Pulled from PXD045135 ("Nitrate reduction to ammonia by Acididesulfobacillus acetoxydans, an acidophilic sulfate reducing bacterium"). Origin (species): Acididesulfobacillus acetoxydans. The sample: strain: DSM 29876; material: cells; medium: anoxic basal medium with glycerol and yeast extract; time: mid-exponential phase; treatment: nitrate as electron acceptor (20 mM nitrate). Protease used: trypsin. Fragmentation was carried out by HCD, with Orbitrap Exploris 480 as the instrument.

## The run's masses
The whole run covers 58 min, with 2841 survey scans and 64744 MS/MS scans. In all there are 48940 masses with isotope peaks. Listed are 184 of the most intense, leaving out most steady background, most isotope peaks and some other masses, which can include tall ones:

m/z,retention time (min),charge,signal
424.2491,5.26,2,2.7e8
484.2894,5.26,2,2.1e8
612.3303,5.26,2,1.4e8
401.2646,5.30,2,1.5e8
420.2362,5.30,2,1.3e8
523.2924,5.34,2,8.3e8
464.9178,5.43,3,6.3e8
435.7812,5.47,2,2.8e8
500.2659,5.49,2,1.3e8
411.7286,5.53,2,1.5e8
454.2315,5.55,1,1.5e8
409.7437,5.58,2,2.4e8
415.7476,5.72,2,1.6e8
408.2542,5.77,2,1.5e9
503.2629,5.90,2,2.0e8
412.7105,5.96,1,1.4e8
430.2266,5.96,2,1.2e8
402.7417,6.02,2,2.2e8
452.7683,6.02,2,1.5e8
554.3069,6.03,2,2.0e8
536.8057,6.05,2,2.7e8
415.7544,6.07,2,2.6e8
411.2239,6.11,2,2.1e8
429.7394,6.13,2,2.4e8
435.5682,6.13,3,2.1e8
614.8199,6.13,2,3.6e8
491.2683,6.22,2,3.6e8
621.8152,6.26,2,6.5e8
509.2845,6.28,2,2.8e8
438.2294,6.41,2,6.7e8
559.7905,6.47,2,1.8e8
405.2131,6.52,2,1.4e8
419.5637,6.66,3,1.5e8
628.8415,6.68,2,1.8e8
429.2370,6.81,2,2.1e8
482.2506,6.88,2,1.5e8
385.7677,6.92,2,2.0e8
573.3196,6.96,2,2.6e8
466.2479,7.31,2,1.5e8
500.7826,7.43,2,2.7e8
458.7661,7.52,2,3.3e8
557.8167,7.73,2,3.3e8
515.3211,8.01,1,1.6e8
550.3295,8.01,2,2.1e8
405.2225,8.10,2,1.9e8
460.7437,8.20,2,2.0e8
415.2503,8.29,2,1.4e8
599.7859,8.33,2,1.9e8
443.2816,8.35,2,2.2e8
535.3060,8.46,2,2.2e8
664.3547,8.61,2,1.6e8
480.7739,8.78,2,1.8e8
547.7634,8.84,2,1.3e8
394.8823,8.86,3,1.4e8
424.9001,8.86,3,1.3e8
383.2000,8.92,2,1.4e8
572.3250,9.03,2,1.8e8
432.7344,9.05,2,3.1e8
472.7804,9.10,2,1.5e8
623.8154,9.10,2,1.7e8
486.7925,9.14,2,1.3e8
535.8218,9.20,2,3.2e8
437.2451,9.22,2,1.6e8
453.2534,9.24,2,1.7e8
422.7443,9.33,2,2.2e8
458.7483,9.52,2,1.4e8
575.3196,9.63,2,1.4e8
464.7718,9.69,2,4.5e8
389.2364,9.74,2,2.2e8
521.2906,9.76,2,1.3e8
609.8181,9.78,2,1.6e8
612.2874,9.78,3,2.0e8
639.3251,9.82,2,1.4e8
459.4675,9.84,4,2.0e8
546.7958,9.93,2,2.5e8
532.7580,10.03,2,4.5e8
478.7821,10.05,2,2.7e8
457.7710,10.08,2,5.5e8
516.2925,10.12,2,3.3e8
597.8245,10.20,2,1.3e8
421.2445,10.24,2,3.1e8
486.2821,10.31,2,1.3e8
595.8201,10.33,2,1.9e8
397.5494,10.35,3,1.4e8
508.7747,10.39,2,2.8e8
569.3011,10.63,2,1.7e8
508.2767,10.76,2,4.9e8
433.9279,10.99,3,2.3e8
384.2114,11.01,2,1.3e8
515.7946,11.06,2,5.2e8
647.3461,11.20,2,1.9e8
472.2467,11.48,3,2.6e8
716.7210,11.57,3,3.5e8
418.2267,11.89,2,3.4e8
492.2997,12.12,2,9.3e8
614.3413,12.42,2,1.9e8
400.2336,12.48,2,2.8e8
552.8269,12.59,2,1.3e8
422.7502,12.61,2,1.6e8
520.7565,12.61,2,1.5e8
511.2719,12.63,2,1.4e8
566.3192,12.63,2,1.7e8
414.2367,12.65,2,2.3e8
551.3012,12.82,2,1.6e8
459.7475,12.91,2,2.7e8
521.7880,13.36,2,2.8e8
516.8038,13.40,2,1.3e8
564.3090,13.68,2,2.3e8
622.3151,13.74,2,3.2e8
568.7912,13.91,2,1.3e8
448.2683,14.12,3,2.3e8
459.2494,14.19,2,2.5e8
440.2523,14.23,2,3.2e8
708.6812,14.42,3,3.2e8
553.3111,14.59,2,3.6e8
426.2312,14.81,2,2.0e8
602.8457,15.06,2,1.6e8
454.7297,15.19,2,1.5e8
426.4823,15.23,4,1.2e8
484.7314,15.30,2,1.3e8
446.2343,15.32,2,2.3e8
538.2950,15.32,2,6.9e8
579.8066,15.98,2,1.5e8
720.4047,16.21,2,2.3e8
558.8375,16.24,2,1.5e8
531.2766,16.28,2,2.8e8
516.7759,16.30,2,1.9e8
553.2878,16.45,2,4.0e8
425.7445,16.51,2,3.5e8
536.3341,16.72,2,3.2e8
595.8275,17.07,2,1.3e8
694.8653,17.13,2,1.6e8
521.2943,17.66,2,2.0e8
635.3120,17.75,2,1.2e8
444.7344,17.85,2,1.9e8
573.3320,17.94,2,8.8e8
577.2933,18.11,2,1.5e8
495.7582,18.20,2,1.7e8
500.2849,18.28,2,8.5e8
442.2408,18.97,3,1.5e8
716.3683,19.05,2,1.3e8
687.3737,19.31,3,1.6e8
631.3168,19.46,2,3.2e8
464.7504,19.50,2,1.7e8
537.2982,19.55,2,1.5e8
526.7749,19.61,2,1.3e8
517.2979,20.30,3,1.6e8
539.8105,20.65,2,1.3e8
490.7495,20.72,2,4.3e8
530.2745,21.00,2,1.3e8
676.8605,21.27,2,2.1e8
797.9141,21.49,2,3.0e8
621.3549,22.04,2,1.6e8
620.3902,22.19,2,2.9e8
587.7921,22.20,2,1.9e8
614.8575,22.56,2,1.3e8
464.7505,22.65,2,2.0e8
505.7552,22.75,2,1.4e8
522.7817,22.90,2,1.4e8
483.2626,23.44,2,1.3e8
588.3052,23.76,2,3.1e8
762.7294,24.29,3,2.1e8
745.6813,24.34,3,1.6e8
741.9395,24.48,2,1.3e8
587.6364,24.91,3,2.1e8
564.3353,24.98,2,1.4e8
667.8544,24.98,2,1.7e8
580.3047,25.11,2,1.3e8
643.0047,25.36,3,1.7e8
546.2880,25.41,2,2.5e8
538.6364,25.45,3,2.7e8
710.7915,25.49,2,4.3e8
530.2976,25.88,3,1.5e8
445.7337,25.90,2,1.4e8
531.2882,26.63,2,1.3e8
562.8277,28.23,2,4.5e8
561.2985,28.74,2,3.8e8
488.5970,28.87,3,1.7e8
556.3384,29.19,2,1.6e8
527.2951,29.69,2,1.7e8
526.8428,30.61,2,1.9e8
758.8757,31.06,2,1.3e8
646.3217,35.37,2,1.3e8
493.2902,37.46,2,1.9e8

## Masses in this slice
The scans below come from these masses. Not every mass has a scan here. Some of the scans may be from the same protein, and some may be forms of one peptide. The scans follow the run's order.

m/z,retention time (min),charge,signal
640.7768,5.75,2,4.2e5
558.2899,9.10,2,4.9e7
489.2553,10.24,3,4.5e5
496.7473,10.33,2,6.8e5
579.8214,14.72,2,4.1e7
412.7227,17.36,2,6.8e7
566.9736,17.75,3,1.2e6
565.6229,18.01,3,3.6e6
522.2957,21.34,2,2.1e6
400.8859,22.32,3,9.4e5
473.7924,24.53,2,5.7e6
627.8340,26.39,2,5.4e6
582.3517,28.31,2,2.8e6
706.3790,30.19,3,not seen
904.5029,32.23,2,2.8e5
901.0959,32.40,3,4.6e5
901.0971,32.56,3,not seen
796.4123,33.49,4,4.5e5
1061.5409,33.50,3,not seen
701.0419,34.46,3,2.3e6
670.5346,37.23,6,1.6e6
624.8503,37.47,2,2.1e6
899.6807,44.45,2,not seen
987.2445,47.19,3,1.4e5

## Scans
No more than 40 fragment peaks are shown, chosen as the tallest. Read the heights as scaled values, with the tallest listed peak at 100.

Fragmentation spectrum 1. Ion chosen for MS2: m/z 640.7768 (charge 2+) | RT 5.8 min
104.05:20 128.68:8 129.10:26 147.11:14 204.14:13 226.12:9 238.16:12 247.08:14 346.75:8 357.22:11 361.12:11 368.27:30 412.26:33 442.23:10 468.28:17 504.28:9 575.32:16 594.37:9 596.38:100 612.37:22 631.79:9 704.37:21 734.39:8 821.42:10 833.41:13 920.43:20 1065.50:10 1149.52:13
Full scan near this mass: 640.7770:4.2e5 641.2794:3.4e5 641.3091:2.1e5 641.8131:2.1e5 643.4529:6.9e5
Interpretation: MDNSEEATAQGK
Est. probability: 0.99
Alternatives: none in contention
From: CAAX amino terminal protease protein (DEACI_1728, A0A8S0XZV8)
Marked peaks:
147.11	y1
204.14	y2
504.28	y5
575.32	y6
704.37	y7
833.41	y8
920.43	y9
1149.52	y11
247.08	b2
361.12	b3
129.10	y1-H2O
104.05	imm M

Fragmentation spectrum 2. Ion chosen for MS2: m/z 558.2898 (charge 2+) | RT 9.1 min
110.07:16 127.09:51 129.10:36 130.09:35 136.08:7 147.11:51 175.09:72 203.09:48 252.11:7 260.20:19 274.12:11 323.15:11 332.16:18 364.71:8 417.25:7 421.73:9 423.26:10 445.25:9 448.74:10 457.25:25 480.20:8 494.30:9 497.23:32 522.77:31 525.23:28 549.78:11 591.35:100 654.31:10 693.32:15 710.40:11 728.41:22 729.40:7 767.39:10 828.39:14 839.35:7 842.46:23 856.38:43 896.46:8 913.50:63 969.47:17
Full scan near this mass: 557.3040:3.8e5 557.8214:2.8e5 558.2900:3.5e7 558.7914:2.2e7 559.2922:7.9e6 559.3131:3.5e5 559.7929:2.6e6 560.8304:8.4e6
Interpretation: AMANHPAYLK
Est. probability: 0.99
Alternatives: none in contention
From: Alkylhydroperoxidase AhpD core domain protein (DEACI_0535, A0A8S0VW17)
Marked peaks:
147.11	y1
260.20	y2
423.26	y3
494.30	y4
591.35	y5
728.41	y6
364.71	y6²⁺
842.46	y7
421.73	y7²⁺
913.50	y8
457.25	y8²⁺
522.77	y9²⁺
203.09	b2
274.12	b3
525.23	b5
693.32	b7
856.38	b8
969.47	b9
129.10	y1-H2O
130.09	y1-NH3
448.74	y8-NH3²⁺
839.35	b8-NH3
175.09	a2
497.23	a5
828.39	a8
549.78	precursor-NH3²⁺
252.11	internal NH
323.15	internal ANH
332.16	internal PAY
445.25	internal PAYL
110.07	imm H
136.08	imm Y

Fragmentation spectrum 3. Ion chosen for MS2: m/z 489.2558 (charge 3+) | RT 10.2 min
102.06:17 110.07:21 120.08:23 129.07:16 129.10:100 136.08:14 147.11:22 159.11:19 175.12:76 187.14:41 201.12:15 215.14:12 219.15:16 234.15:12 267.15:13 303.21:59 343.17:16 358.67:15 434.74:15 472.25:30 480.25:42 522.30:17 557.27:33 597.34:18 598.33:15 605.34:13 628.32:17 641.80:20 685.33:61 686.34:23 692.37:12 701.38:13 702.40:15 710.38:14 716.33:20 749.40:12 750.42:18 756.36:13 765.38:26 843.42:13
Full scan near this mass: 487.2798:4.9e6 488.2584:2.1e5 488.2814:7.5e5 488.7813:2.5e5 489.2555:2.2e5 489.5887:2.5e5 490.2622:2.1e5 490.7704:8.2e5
Interpretation: KFFVTSAGAEGHSK
Est. probability: 0.90
Alternatives: none in contention
From: Pyruvoyl-dependent arginine decarboxylase AaxB (DEACI_0577, A0A8S0W1U7)
Marked peaks:
147.11	y1
234.15	y2
557.27	y5
685.33	y7
343.17	y7²⁺
756.36	y8
522.30	b4
710.38	b6
129.10	y1-H2O
605.34	b5-H2O
692.37	b6-H2O
102.06	imm E
110.07	imm H
120.08	imm F

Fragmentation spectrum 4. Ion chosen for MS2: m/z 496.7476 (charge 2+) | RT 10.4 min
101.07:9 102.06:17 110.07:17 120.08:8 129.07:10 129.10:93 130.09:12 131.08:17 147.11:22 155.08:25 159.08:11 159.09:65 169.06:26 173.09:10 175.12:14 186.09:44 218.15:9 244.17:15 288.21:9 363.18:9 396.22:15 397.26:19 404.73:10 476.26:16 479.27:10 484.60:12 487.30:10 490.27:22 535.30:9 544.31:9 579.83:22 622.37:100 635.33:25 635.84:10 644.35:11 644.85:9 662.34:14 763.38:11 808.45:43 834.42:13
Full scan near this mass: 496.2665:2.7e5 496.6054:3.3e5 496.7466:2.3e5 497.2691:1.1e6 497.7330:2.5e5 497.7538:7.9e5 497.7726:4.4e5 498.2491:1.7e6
Interpretation: SAAQESMLR
Est. probability: 0.90
Alternatives: none in contention
From: Cobyrinate a,c-diamide synthase (cbiA, A0A8S0WZD9)
Marked peaks:
175.12	y1
288.21	y2
635.33	y5
763.38	y6
834.42	y7
159.08	b2
131.08	a2
101.07	imm Q
102.06	imm E

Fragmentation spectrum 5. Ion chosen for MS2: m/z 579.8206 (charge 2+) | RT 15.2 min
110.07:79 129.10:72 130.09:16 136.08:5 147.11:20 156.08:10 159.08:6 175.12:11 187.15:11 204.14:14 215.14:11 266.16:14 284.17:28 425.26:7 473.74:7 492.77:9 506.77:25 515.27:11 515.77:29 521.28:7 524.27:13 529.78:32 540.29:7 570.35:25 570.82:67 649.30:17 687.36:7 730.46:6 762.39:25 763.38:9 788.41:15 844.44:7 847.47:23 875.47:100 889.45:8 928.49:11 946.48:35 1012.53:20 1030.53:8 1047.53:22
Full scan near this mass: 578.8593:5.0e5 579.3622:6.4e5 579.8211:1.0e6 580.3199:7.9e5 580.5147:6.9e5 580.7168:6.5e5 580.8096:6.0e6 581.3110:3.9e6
Interpretation: SRFEEILHK
Est. probability: 0.95
Alternatives: none in contention
From: Aldolase-type TIM barrel (DEACI_4105, A0A8S0WIE4)
Marked peaks:
147.11	y1
284.17	y2
649.30	b5
762.39	b6
875.47	b7
1012.53	b8
506.77	b8²⁺
129.10	y1-H2O
130.09	y1-NH3
266.16	y2-H2O
847.47	a7
570.82	precursor-H2O²⁺
110.07	imm H
Likely co-fragmented peptide: ITGTTFDHLR (2+), giving y1 175.12, b2 215.14, y3 425.26, y4 540.29, y5 687.36, y6 788.41, y8 946.48, y9 1047.53

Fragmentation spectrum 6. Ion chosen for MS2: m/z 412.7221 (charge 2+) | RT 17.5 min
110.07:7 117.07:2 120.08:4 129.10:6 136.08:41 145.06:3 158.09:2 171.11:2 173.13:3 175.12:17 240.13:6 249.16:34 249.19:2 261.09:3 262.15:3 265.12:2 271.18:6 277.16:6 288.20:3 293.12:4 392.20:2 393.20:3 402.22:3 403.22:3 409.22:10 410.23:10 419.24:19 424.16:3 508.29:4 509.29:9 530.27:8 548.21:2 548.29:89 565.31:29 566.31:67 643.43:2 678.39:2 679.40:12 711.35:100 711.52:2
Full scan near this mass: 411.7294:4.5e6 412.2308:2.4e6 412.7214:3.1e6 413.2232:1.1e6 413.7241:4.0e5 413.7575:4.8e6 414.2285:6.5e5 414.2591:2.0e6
Interpretation: none found

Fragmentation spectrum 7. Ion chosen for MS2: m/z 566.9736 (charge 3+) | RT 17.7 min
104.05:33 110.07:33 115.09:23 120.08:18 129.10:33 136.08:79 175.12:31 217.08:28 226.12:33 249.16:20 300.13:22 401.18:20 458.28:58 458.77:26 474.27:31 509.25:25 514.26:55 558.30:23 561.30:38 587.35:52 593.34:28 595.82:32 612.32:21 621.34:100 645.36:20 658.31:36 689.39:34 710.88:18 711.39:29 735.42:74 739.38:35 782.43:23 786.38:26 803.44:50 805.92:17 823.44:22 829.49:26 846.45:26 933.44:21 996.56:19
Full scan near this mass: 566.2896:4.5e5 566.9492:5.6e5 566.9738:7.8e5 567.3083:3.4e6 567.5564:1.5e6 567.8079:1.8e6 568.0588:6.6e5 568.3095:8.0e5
Interpretation: REDLPQMNKLEVAR
Est. probability: 0.99
Alternatives: none in contention
From: Coenzyme A biosynthesis bifunctional protein CoaBC (coaBC, A0A8S0X0Y0)
Marked peaks:
175.12	y1
474.27	y4
587.35	y5
829.49	y7
401.18	b3
514.26	b4
739.38	b6
561.30	precursor-NH3³⁺
104.05	imm M
Likely co-fragmented peptide: RSTIYPQMVGHTIAVHDGRK (4+), giving b4 458.28, y5 612.32, b5 621.34, y6 711.39, y7 782.43, b7 846.45, y9 996.56

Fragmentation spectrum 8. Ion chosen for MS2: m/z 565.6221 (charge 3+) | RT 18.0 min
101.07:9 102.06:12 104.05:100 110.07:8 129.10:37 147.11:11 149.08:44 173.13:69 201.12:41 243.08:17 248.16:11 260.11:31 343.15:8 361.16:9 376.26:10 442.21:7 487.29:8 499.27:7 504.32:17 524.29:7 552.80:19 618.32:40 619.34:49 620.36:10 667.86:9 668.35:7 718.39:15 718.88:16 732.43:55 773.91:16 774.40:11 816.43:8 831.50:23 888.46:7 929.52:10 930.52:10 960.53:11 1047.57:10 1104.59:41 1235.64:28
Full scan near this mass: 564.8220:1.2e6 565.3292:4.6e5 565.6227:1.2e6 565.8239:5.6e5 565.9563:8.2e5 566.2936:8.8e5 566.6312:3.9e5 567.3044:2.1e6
Interpretation: MQTVMGSEVLDQKTK
Est. probability: 0.99
Alternatives: none in contention
From: Alkylhydroperoxidase AhpD core domain protein (DEACI_0535, A0A8S0VW17)
Marked peaks:
147.11	y1
248.16	y2
376.26	y3
504.32	y4
619.34	y5
732.43	y6
831.50	y7
960.53	y8
1047.57	y9
524.29	y9²⁺
1104.59	y10
552.80	y10²⁺
1235.64	y11
618.32	y11²⁺
667.86	y12²⁺
718.39	y13²⁺
260.11	b2
361.16	b3
129.10	y1-H2O
487.29	y4-NH3
773.91	y14-NH3²⁺
243.08	b2-NH3
343.15	b3-H2O
442.21	b4-H2O
173.13	internal TV-CO
201.12	internal TV
101.07	imm Q
102.06	imm E
104.05	imm M
718.88	y13²⁺ iso1

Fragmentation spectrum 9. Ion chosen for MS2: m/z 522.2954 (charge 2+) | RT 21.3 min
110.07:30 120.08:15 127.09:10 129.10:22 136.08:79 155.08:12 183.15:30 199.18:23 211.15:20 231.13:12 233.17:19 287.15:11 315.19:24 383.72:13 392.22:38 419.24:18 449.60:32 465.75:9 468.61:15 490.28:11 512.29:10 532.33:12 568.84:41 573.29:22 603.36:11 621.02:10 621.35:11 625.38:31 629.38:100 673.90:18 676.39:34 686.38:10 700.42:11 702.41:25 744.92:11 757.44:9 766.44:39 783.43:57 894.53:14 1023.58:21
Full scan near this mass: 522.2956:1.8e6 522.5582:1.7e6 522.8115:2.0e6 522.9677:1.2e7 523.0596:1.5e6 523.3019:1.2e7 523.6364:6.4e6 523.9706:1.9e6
Interpretation: IFPLHNFR
Est. probability: 0.85
Alternatives: another sequence or form [0.15]
From: Galactose-1-phosphate uridylyltransferase-like protein (DEACI_1033, A0A8S0X3Z2)
Marked peaks:
573.29	y4
287.15	y4²⁺
686.38	y5
783.43	y6
392.22	y6²⁺
465.75	y7²⁺
233.17	a2
110.07	imm H
120.08	imm F
Likely co-fragmented peptide: YGPLIEKHPLFPR (3+), giving y3 419.24, y4 532.33, y5 629.38, y6 766.44, y7 894.53, y8 1023.58

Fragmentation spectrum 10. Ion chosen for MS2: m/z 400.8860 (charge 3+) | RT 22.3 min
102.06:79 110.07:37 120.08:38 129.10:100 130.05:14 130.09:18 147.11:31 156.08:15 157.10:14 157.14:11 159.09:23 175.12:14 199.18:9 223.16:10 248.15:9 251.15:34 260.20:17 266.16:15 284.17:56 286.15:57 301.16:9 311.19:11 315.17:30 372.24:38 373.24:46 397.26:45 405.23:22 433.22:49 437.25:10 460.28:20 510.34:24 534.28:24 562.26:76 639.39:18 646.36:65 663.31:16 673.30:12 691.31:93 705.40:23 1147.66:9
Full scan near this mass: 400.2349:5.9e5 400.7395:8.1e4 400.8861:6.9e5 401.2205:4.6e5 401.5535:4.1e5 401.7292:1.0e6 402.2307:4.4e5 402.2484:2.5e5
Against scan 5, the neutral mass is about 42.01 Da heavier. Shared peaks include that scan's y1 and y2. Shifted by that mass: that scan's b5 to 691.31.
Interpretation: (+42.01)-SRFEEILHK
Est. probability: 0.99
Alternatives: none in contention
From: Aldolase-type TIM barrel (DEACI_4105, A0A8S0WIE4)
Marked peaks:
147.11	y1
284.17	y2
397.26	y3
510.34	y4
639.39	y5
130.05	b1
286.15	b2
433.22	b3
562.26	b4
691.31	b5
129.10	y1-H2O
130.09	y1-NH3
266.16	y2-H2O
311.19	y5-H2O²⁺
673.30	b5-H2O
102.06	a1
405.23	a3
663.31	a5
223.16	internal LH-CO
251.15	internal LH
110.07	imm H
120.08	imm F

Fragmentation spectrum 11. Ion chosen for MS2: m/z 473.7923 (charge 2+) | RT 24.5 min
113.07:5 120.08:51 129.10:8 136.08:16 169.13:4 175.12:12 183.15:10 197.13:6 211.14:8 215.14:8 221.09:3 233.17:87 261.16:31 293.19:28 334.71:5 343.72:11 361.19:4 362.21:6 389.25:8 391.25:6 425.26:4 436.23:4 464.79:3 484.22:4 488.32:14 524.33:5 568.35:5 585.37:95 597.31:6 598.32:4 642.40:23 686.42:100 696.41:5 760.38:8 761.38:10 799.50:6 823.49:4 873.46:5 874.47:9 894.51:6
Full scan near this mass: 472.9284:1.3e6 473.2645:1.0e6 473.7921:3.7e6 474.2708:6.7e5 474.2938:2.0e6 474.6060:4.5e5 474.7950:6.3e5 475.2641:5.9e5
Interpretation: FITPVTLR
Est. probability: 0.99
Alternatives: none in contention
From: Coenzyme A biosynthesis bifunctional protein CoaBC (coaBC, A0A8S0X0Y0)
Marked peaks:
175.12	y1
389.25	y3
488.32	y4
585.37	y5
293.19	y5²⁺
686.42	y6
343.72	y6²⁺
799.50	y7
261.16	b2
362.21	b3
568.35	y5-NH3
334.71	y6-H2O²⁺
391.25	y7-H2O²⁺
233.17	a2
464.79	precursor-H2O²⁺
169.13	internal PV-CO
197.13	internal PV
215.14	internal IT
120.08	imm F
Likely co-fragmented peptide: VGEQIAEAVVLHR (3+), giving y3 425.26, y4 524.33, b6 598.32, y7 823.49

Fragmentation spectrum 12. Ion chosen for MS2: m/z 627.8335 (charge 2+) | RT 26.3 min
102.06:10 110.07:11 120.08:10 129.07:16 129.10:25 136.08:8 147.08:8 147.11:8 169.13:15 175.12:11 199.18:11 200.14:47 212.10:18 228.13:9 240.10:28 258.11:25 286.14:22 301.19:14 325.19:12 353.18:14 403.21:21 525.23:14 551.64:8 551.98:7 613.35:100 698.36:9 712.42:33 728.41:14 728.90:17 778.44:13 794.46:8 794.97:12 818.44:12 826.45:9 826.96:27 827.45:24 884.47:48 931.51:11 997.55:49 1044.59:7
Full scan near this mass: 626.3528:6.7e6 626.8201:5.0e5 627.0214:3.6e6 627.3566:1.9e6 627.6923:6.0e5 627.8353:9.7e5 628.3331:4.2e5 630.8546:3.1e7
Interpretation: EQLGDVPLPMR
Est. probability: 0.99
Alternatives: none in contention
From: Alkylhydroperoxidase AhpD core domain protein (DEACI_0535, A0A8S0VW17)
Marked peaks:
175.12	y1
403.21	y3
613.35	y5
712.42	y6
827.45	y7
884.47	y8
997.55	y9
258.11	b2
240.10	b2-H2O
353.18	b3-H2O
525.23	b5-H2O
102.06	a1
286.14	internal LGD

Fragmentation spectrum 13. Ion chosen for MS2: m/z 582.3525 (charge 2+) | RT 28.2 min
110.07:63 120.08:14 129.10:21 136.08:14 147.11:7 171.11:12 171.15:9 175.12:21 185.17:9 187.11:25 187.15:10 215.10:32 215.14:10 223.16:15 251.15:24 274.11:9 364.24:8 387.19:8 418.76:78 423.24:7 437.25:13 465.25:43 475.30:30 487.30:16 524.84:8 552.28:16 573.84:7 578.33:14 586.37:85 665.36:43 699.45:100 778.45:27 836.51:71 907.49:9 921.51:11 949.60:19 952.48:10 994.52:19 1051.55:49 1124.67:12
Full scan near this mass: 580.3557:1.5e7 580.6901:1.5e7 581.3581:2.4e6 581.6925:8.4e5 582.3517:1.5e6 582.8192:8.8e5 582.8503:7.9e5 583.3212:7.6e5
Interpretation: DVLHIVQAIR
Est. probability: 0.99
Alternatives: none in contention
From: Aldolase-type TIM barrel (DEACI_4105, A0A8S0WIE4)
Marked peaks:
175.12	y1
487.30	y4
586.37	y5
699.45	y6
836.51	y7
418.76	y7²⁺
949.60	y8
475.30	y8²⁺
524.84	y9²⁺
215.10	b2
465.25	b4
578.33	b5
187.11	a2
437.25	a4
573.84	precursor-NH3²⁺
223.16	internal LH-CO
251.15	internal LH
364.24	internal LHI
110.07	imm H

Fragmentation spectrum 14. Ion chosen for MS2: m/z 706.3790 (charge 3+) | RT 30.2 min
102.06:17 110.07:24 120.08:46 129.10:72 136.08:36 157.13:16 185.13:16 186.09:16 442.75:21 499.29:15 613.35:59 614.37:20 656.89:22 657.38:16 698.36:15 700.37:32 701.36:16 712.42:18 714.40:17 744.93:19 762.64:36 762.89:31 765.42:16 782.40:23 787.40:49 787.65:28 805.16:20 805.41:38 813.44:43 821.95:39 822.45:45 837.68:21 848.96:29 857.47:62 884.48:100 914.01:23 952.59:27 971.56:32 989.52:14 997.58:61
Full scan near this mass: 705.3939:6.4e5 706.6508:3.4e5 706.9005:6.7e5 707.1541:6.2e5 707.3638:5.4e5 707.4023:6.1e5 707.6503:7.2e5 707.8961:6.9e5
Relative to scan 12, this peptide measures about 862.46 Da heavier. The peaks in common include that scan's y5, y6 and y8.
Interpretation: QM(+15.99)FAQLKEQLGDVPLPMR
Est. probability: 0.60
Alternatives: another sequence or form [0.40]
From: Alkylhydroperoxidase AhpD core domain protein (DEACI_0535, A0A8S0VW17), if the peptide is right
Marked peaks:
613.35	y5
712.42	y6
884.48	y8
848.96	b15-H2O²⁺
700.37	precursor-H2O³⁺
499.29	internal QLKE
102.06	imm E
120.08	imm F

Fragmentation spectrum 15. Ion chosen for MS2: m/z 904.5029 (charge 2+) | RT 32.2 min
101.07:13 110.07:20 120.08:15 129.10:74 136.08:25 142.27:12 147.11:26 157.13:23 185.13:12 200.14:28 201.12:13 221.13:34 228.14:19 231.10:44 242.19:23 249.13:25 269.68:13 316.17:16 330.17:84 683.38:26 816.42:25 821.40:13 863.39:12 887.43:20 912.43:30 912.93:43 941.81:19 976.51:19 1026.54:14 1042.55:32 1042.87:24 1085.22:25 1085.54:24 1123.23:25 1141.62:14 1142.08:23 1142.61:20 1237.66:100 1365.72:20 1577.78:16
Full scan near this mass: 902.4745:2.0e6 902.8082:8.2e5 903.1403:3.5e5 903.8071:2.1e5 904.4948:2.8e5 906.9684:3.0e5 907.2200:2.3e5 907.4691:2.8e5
Interpretation: TEVIKPEEALYLFQK
Est. probability: 0.90
Alternatives: none in contention
From: Aldolase-type TIM barrel (DEACI_4105, A0A8S0WIE4)
Marked peaks:
147.11	y1
1237.66	y10
683.38	y11²⁺
231.10	b2
330.17	b3
129.10	y1-H2O
101.07	imm Q
120.08	imm F
136.08	imm Y

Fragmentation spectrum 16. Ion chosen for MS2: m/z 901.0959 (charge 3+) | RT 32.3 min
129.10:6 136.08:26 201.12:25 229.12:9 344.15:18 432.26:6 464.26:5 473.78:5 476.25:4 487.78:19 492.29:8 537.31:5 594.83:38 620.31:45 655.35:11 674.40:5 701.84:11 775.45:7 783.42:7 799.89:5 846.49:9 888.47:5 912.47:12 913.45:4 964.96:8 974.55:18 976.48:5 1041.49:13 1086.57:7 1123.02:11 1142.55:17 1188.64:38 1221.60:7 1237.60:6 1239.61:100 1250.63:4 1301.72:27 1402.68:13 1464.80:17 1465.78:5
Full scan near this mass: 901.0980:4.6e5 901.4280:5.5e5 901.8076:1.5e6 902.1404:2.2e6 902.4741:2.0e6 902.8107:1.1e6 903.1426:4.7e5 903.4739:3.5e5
Interpretation: DIDISSAAGWSPHDYPTPLMAGTGNK
Est. probability: 0.90
Alternatives: none in contention
From: Aldolase-type TIM barrel (DEACI_4105, A0A8S0WIE4)
Marked peaks:
476.25	y5
888.47	y9
1086.57	y11
799.89	y15²⁺
964.96	y18²⁺
1123.02	y22²⁺
229.12	b2
344.15	b3
129.10	y1-H2O
201.12	a2
136.08	imm Y
Likely co-fragmented peptide: LVNHPLTAQVDLYPTEEQYGFLR (3+), giving b4 464.26, y4 492.29, b6 674.40, b7 775.45, y6 783.42, b8 846.49, b9 974.55, b11 1188.64, y10 1239.61, b12 1301.72, y11 1402.68, b13 1464.80

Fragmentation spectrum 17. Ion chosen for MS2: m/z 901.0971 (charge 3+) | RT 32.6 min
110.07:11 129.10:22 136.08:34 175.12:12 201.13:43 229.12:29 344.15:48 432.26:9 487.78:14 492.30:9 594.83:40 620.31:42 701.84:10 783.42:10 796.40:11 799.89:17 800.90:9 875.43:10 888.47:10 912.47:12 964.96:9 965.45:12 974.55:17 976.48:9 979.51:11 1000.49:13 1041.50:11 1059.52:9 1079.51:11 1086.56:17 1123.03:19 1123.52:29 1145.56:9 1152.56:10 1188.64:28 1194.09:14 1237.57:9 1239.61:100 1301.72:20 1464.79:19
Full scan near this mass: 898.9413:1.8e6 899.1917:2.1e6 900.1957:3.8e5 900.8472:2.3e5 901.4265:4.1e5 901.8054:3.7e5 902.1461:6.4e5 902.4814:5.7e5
The same precursor as scan 16 and at about the same time. Shared peaks include that scan's b2, b3, y9, y11, y15²⁺, y18²⁺ and y22²⁺.
Interpretation: DIDISSAAGWSPHDYPTPLMAGTGNK
Est. probability: 0.90
Alternatives: none in contention
From: Aldolase-type TIM barrel (DEACI_4105, A0A8S0WIE4)
Marked peaks:
888.47	y9
1086.56	y11
799.89	y15²⁺
964.96	y18²⁺
1000.49	y19²⁺
1079.51	y21²⁺
1123.03	y22²⁺
229.12	b2
344.15	b3
129.10	y1-H2O
201.13	a2
110.07	imm H
136.08	imm Y
1123.52	y22²⁺ iso1
Likely co-fragmented peptide: LVNHPLTAQVDLYPTEEQYGFLR (3+), giving y1 175.12, y4 492.30, y6 783.42, b9 974.55, y8 1041.50, b11 1188.64, y10 1239.61, b13 1464.79

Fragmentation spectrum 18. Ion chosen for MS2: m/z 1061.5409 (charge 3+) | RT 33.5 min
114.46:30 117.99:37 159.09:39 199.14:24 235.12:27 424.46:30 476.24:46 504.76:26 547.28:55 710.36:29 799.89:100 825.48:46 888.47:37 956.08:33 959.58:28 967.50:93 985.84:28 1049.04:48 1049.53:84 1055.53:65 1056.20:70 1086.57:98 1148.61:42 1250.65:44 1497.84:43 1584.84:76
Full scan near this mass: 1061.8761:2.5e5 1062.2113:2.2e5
Relative to scan 17, this peptide measures about 481.33 Da heavier. Recurring here: that scan's y9, y11 and y15²⁺. Shifted by that mass: scan 17's b3 to 825.48 (b7 here).
Interpretation: LVLRDIDISSAAGWSPHDYPTPLMAGTGNK
Est. probability: 0.60
Alternatives: another sequence or form [0.40]
From: Aldolase-type TIM barrel (DEACI_4105, A0A8S0WIE4), if the peptide is right
Marked peaks:
476.24	y5
547.28	y6
888.47	y9
1086.57	y11
799.89	y15²⁺
825.48	b7
1584.84	b15
967.50	b18²⁺
1055.53	precursor-H2O³⁺
235.12	internal PH
159.09	imm W

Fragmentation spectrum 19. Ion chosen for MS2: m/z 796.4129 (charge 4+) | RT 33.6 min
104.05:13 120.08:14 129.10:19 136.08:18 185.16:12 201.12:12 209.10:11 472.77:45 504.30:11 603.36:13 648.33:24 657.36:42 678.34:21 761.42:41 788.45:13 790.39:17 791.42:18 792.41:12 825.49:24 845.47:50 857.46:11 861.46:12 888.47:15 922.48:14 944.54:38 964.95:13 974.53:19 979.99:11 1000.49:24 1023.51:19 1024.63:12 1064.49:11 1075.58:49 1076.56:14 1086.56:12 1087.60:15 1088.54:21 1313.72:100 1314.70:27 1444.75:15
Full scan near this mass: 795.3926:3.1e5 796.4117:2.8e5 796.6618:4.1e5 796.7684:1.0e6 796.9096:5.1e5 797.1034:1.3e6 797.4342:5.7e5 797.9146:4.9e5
Relative to scan 17, this peptide measures about 481.35 Da heavier. The peaks in common include scan 17's y9, y11, y18²⁺ and y19²⁺. Shifted by that mass: that scan's b3 to 825.49 (b7 here).
Interpretation: LVLRDIDISSAAGWSPHDYPTPLMAGTGNK
Est. probability: 0.60
Alternatives: another sequence or form [0.40]
From: Aldolase-type TIM barrel (DEACI_4105, A0A8S0WIE4), if the peptide is right
Marked peaks:
678.34	y7
791.42	y8
888.47	y9
1086.56	y11
964.95	y18²⁺
1000.49	y19²⁺
825.49	b7
129.10	y1-H2O
504.30	b9-H2O²⁺
1088.54	b20-H2O²⁺
185.16	a2
104.05	imm M
136.08	imm Y
Likely co-fragmented peptide: HAPVVVAGNVMPELNVLSVESAR (3+), giving b2 209.10, y6 648.33, y7 761.42, b9 845.47, b10 944.54, b11 1075.58, y12 1313.72

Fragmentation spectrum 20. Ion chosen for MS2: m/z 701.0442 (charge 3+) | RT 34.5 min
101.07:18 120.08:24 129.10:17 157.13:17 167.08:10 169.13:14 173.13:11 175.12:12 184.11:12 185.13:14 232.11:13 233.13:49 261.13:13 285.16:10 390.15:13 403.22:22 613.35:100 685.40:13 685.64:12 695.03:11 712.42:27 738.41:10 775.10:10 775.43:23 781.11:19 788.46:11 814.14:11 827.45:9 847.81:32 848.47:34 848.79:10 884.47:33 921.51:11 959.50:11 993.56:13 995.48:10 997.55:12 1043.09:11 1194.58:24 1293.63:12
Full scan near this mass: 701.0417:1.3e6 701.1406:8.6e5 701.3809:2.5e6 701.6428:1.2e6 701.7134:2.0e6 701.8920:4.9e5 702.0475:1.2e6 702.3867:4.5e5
Relative to scan 12, this peptide measures about 846.46 Da heavier. The peaks in common include scan 12's y1, y3, y5, y6, y7, y8 and y9.
Interpretation: QMFAQLKEQLGDVPLPMR
Est. probability: 0.90
Alternatives: none in contention
From: Alkylhydroperoxidase AhpD core domain protein (DEACI_0535, A0A8S0VW17)
Marked peaks:
175.12	y1
403.22	y3
613.35	y5
712.42	y6
827.45	y7
884.47	y8
997.55	y9
921.51	y16²⁺
390.15	b3-NH3
101.07	a1
232.11	a2
695.03	precursor-H2O³⁺
120.08	imm F

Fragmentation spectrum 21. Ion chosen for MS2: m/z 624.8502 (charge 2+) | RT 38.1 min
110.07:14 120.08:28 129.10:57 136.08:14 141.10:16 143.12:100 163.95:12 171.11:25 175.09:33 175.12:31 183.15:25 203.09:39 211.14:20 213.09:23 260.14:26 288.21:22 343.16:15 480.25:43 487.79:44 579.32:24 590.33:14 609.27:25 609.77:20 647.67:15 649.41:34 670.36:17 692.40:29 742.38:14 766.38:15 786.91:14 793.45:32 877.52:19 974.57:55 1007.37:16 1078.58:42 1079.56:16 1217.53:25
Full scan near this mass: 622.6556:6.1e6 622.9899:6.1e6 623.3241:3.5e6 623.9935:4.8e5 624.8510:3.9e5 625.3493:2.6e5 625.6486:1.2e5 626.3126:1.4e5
Interpretation: GLGDLTLVFEGK
Est. probability: 0.98
Alternatives: none in contention
From: Galactose-1-phosphate uridylyltransferase-like protein (DEACI_1033, A0A8S0X3Z2)
Marked peaks:
480.25	y4
579.32	y5
692.40	y6
793.45	y7
1078.58	y10
171.11	b2
343.16	b4
129.10	y1-H2O
143.12	a2
120.08	imm F

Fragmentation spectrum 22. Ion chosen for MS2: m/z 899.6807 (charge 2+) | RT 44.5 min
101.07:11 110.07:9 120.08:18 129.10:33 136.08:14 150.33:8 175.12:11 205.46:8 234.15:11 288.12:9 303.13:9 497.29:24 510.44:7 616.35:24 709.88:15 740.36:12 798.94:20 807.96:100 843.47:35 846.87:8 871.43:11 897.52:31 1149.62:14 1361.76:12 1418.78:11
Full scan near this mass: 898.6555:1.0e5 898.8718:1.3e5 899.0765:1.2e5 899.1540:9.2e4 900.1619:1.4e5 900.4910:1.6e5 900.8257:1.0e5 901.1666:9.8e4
Interpretation: no reliable match

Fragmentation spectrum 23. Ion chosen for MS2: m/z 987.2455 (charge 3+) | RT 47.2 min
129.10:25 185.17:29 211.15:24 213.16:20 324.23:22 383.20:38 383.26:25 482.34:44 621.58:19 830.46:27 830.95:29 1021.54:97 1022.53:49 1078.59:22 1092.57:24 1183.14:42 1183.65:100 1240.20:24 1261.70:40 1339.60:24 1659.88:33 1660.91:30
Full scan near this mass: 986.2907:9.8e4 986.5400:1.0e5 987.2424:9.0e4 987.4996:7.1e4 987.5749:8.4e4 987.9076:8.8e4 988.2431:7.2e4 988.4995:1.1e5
Interpretation: VLLGVLPLLPGLDPEATPAENSSLIFRK
Est. probability: 0.90
Alternatives: none in contention
From: Conserved protein (DEACI_2003, A0A8S0XWX5)
Marked peaks:
1261.70	y11
1659.88	y15
1021.54	y19²⁺
1183.14	y22²⁺
213.16	b2
383.26	b4
482.34	b5
129.10	y1-H2O
185.17	a2
324.23	internal LPL
383.20	internal PGLD
1183.65	y22²⁺ iso1

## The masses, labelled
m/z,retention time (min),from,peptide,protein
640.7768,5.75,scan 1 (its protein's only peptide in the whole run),MDNSEEATAQGK,CAAX amino terminal protease protein (A0A8S0XZV8) (rests on one peptide)
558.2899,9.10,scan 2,AMANHPAYLK,Alkylhydroperoxidase AhpD core domain protein (A0A8S0VW17)
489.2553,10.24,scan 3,KFFVTSAGAEGHSK,Pyruvoyl-dependent arginine decarboxylase AaxB (A0A8S0W1U7)
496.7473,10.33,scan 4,SAAQESMLR,cbiA
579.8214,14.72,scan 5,SRFEEILHK,Aldolase-type TIM barrel (A0A8S0WIE4)
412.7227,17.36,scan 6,unknown,-
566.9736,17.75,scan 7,REDLPQMNKLEVAR,coaBC
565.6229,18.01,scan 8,MQTVMGSEVLDQKTK,Alkylhydroperoxidase AhpD core domain protein (A0A8S0VW17)
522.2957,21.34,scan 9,IFPLHNFR,Galactose-1-phosphate uridylyltransferase-like protein (A0A8S0X3Z2)
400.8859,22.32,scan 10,(+42.01)-SRFEEILHK,Aldolase-type TIM barrel (A0A8S0WIE4)
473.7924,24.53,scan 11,FITPVTLR,coaBC
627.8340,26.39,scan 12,EQLGDVPLPMR,Alkylhydroperoxidase AhpD core domain protein (A0A8S0VW17)
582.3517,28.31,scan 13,DVLHIVQAIR,Aldolase-type TIM barrel (A0A8S0WIE4)
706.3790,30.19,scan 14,QM(+15.99)FAQLKEQLGDVPLPMR (uncertain),"Alkylhydroperoxidase AhpD core domain protein (A0A8S0VW17), if the peptide is right"
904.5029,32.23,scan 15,TEVIKPEEALYLFQK,Aldolase-type TIM barrel (A0A8S0WIE4)
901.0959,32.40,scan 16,DIDISSAAGWSPHDYPTPLMAGTGNK,Aldolase-type TIM barrel (A0A8S0WIE4)
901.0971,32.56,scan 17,DIDISSAAGWSPHDYPTPLMAGTGNK,Aldolase-type TIM barrel (A0A8S0WIE4)
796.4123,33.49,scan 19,LVLRDIDISSAAGWSPHDYPTPLMAGTGNK (uncertain),"Aldolase-type TIM barrel (A0A8S0WIE4), if the peptide is right"
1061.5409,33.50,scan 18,LVLRDIDISSAAGWSPHDYPTPLMAGTGNK (uncertain),"Aldolase-type TIM barrel (A0A8S0WIE4), if the peptide is right"
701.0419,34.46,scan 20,QMFAQLKEQLGDVPLPMR,Alkylhydroperoxidase AhpD core domain protein (A0A8S0VW17)
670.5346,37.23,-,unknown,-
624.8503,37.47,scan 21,GLGDLTLVFEGK,Galactose-1-phosphate uridylyltransferase-like protein (A0A8S0X3Z2)
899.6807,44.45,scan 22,unknown,-
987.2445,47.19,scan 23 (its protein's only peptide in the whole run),VLLGVLPLLPGLDPEATPAENSSLIFRK,Conserved protein (A0A8S0XWX5) (rests on one peptide)

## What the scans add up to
- Scans 2, 8, 12 and 20: 4 peptides of Alkylhydroperoxidase AhpD core domain protein (DEACI_0535, A0A8S0VW17). These scans cover residues 18-45 and 51-65 of its 125 residues. Scan 14 may belong here too.
- Scans 5, 10, 13, 15, 16 and 17: 4 peptides of Aldolase-type TIM barrel (DEACI_4105, A0A8S0WIE4). These scans cover residues 2-10, 13-27, 119-128 and 270-295 of its 344 residues. Scans 18 and 19 may belong here too.
- Scans 7 and 11: 2 peptides of Coenzyme A biosynthesis bifunctional protein CoaBC (coaBC, A0A8S0X0Y0). These scans cover residues 45-52 and 373-386 of its 402 residues.
- Scans 9 and 21: 2 peptides of Galactose-1-phosphate uridylyltransferase-like protein (DEACI_1033, A0A8S0X3Z2). These scans cover residues 42-49 and 236-247 of its 336 residues.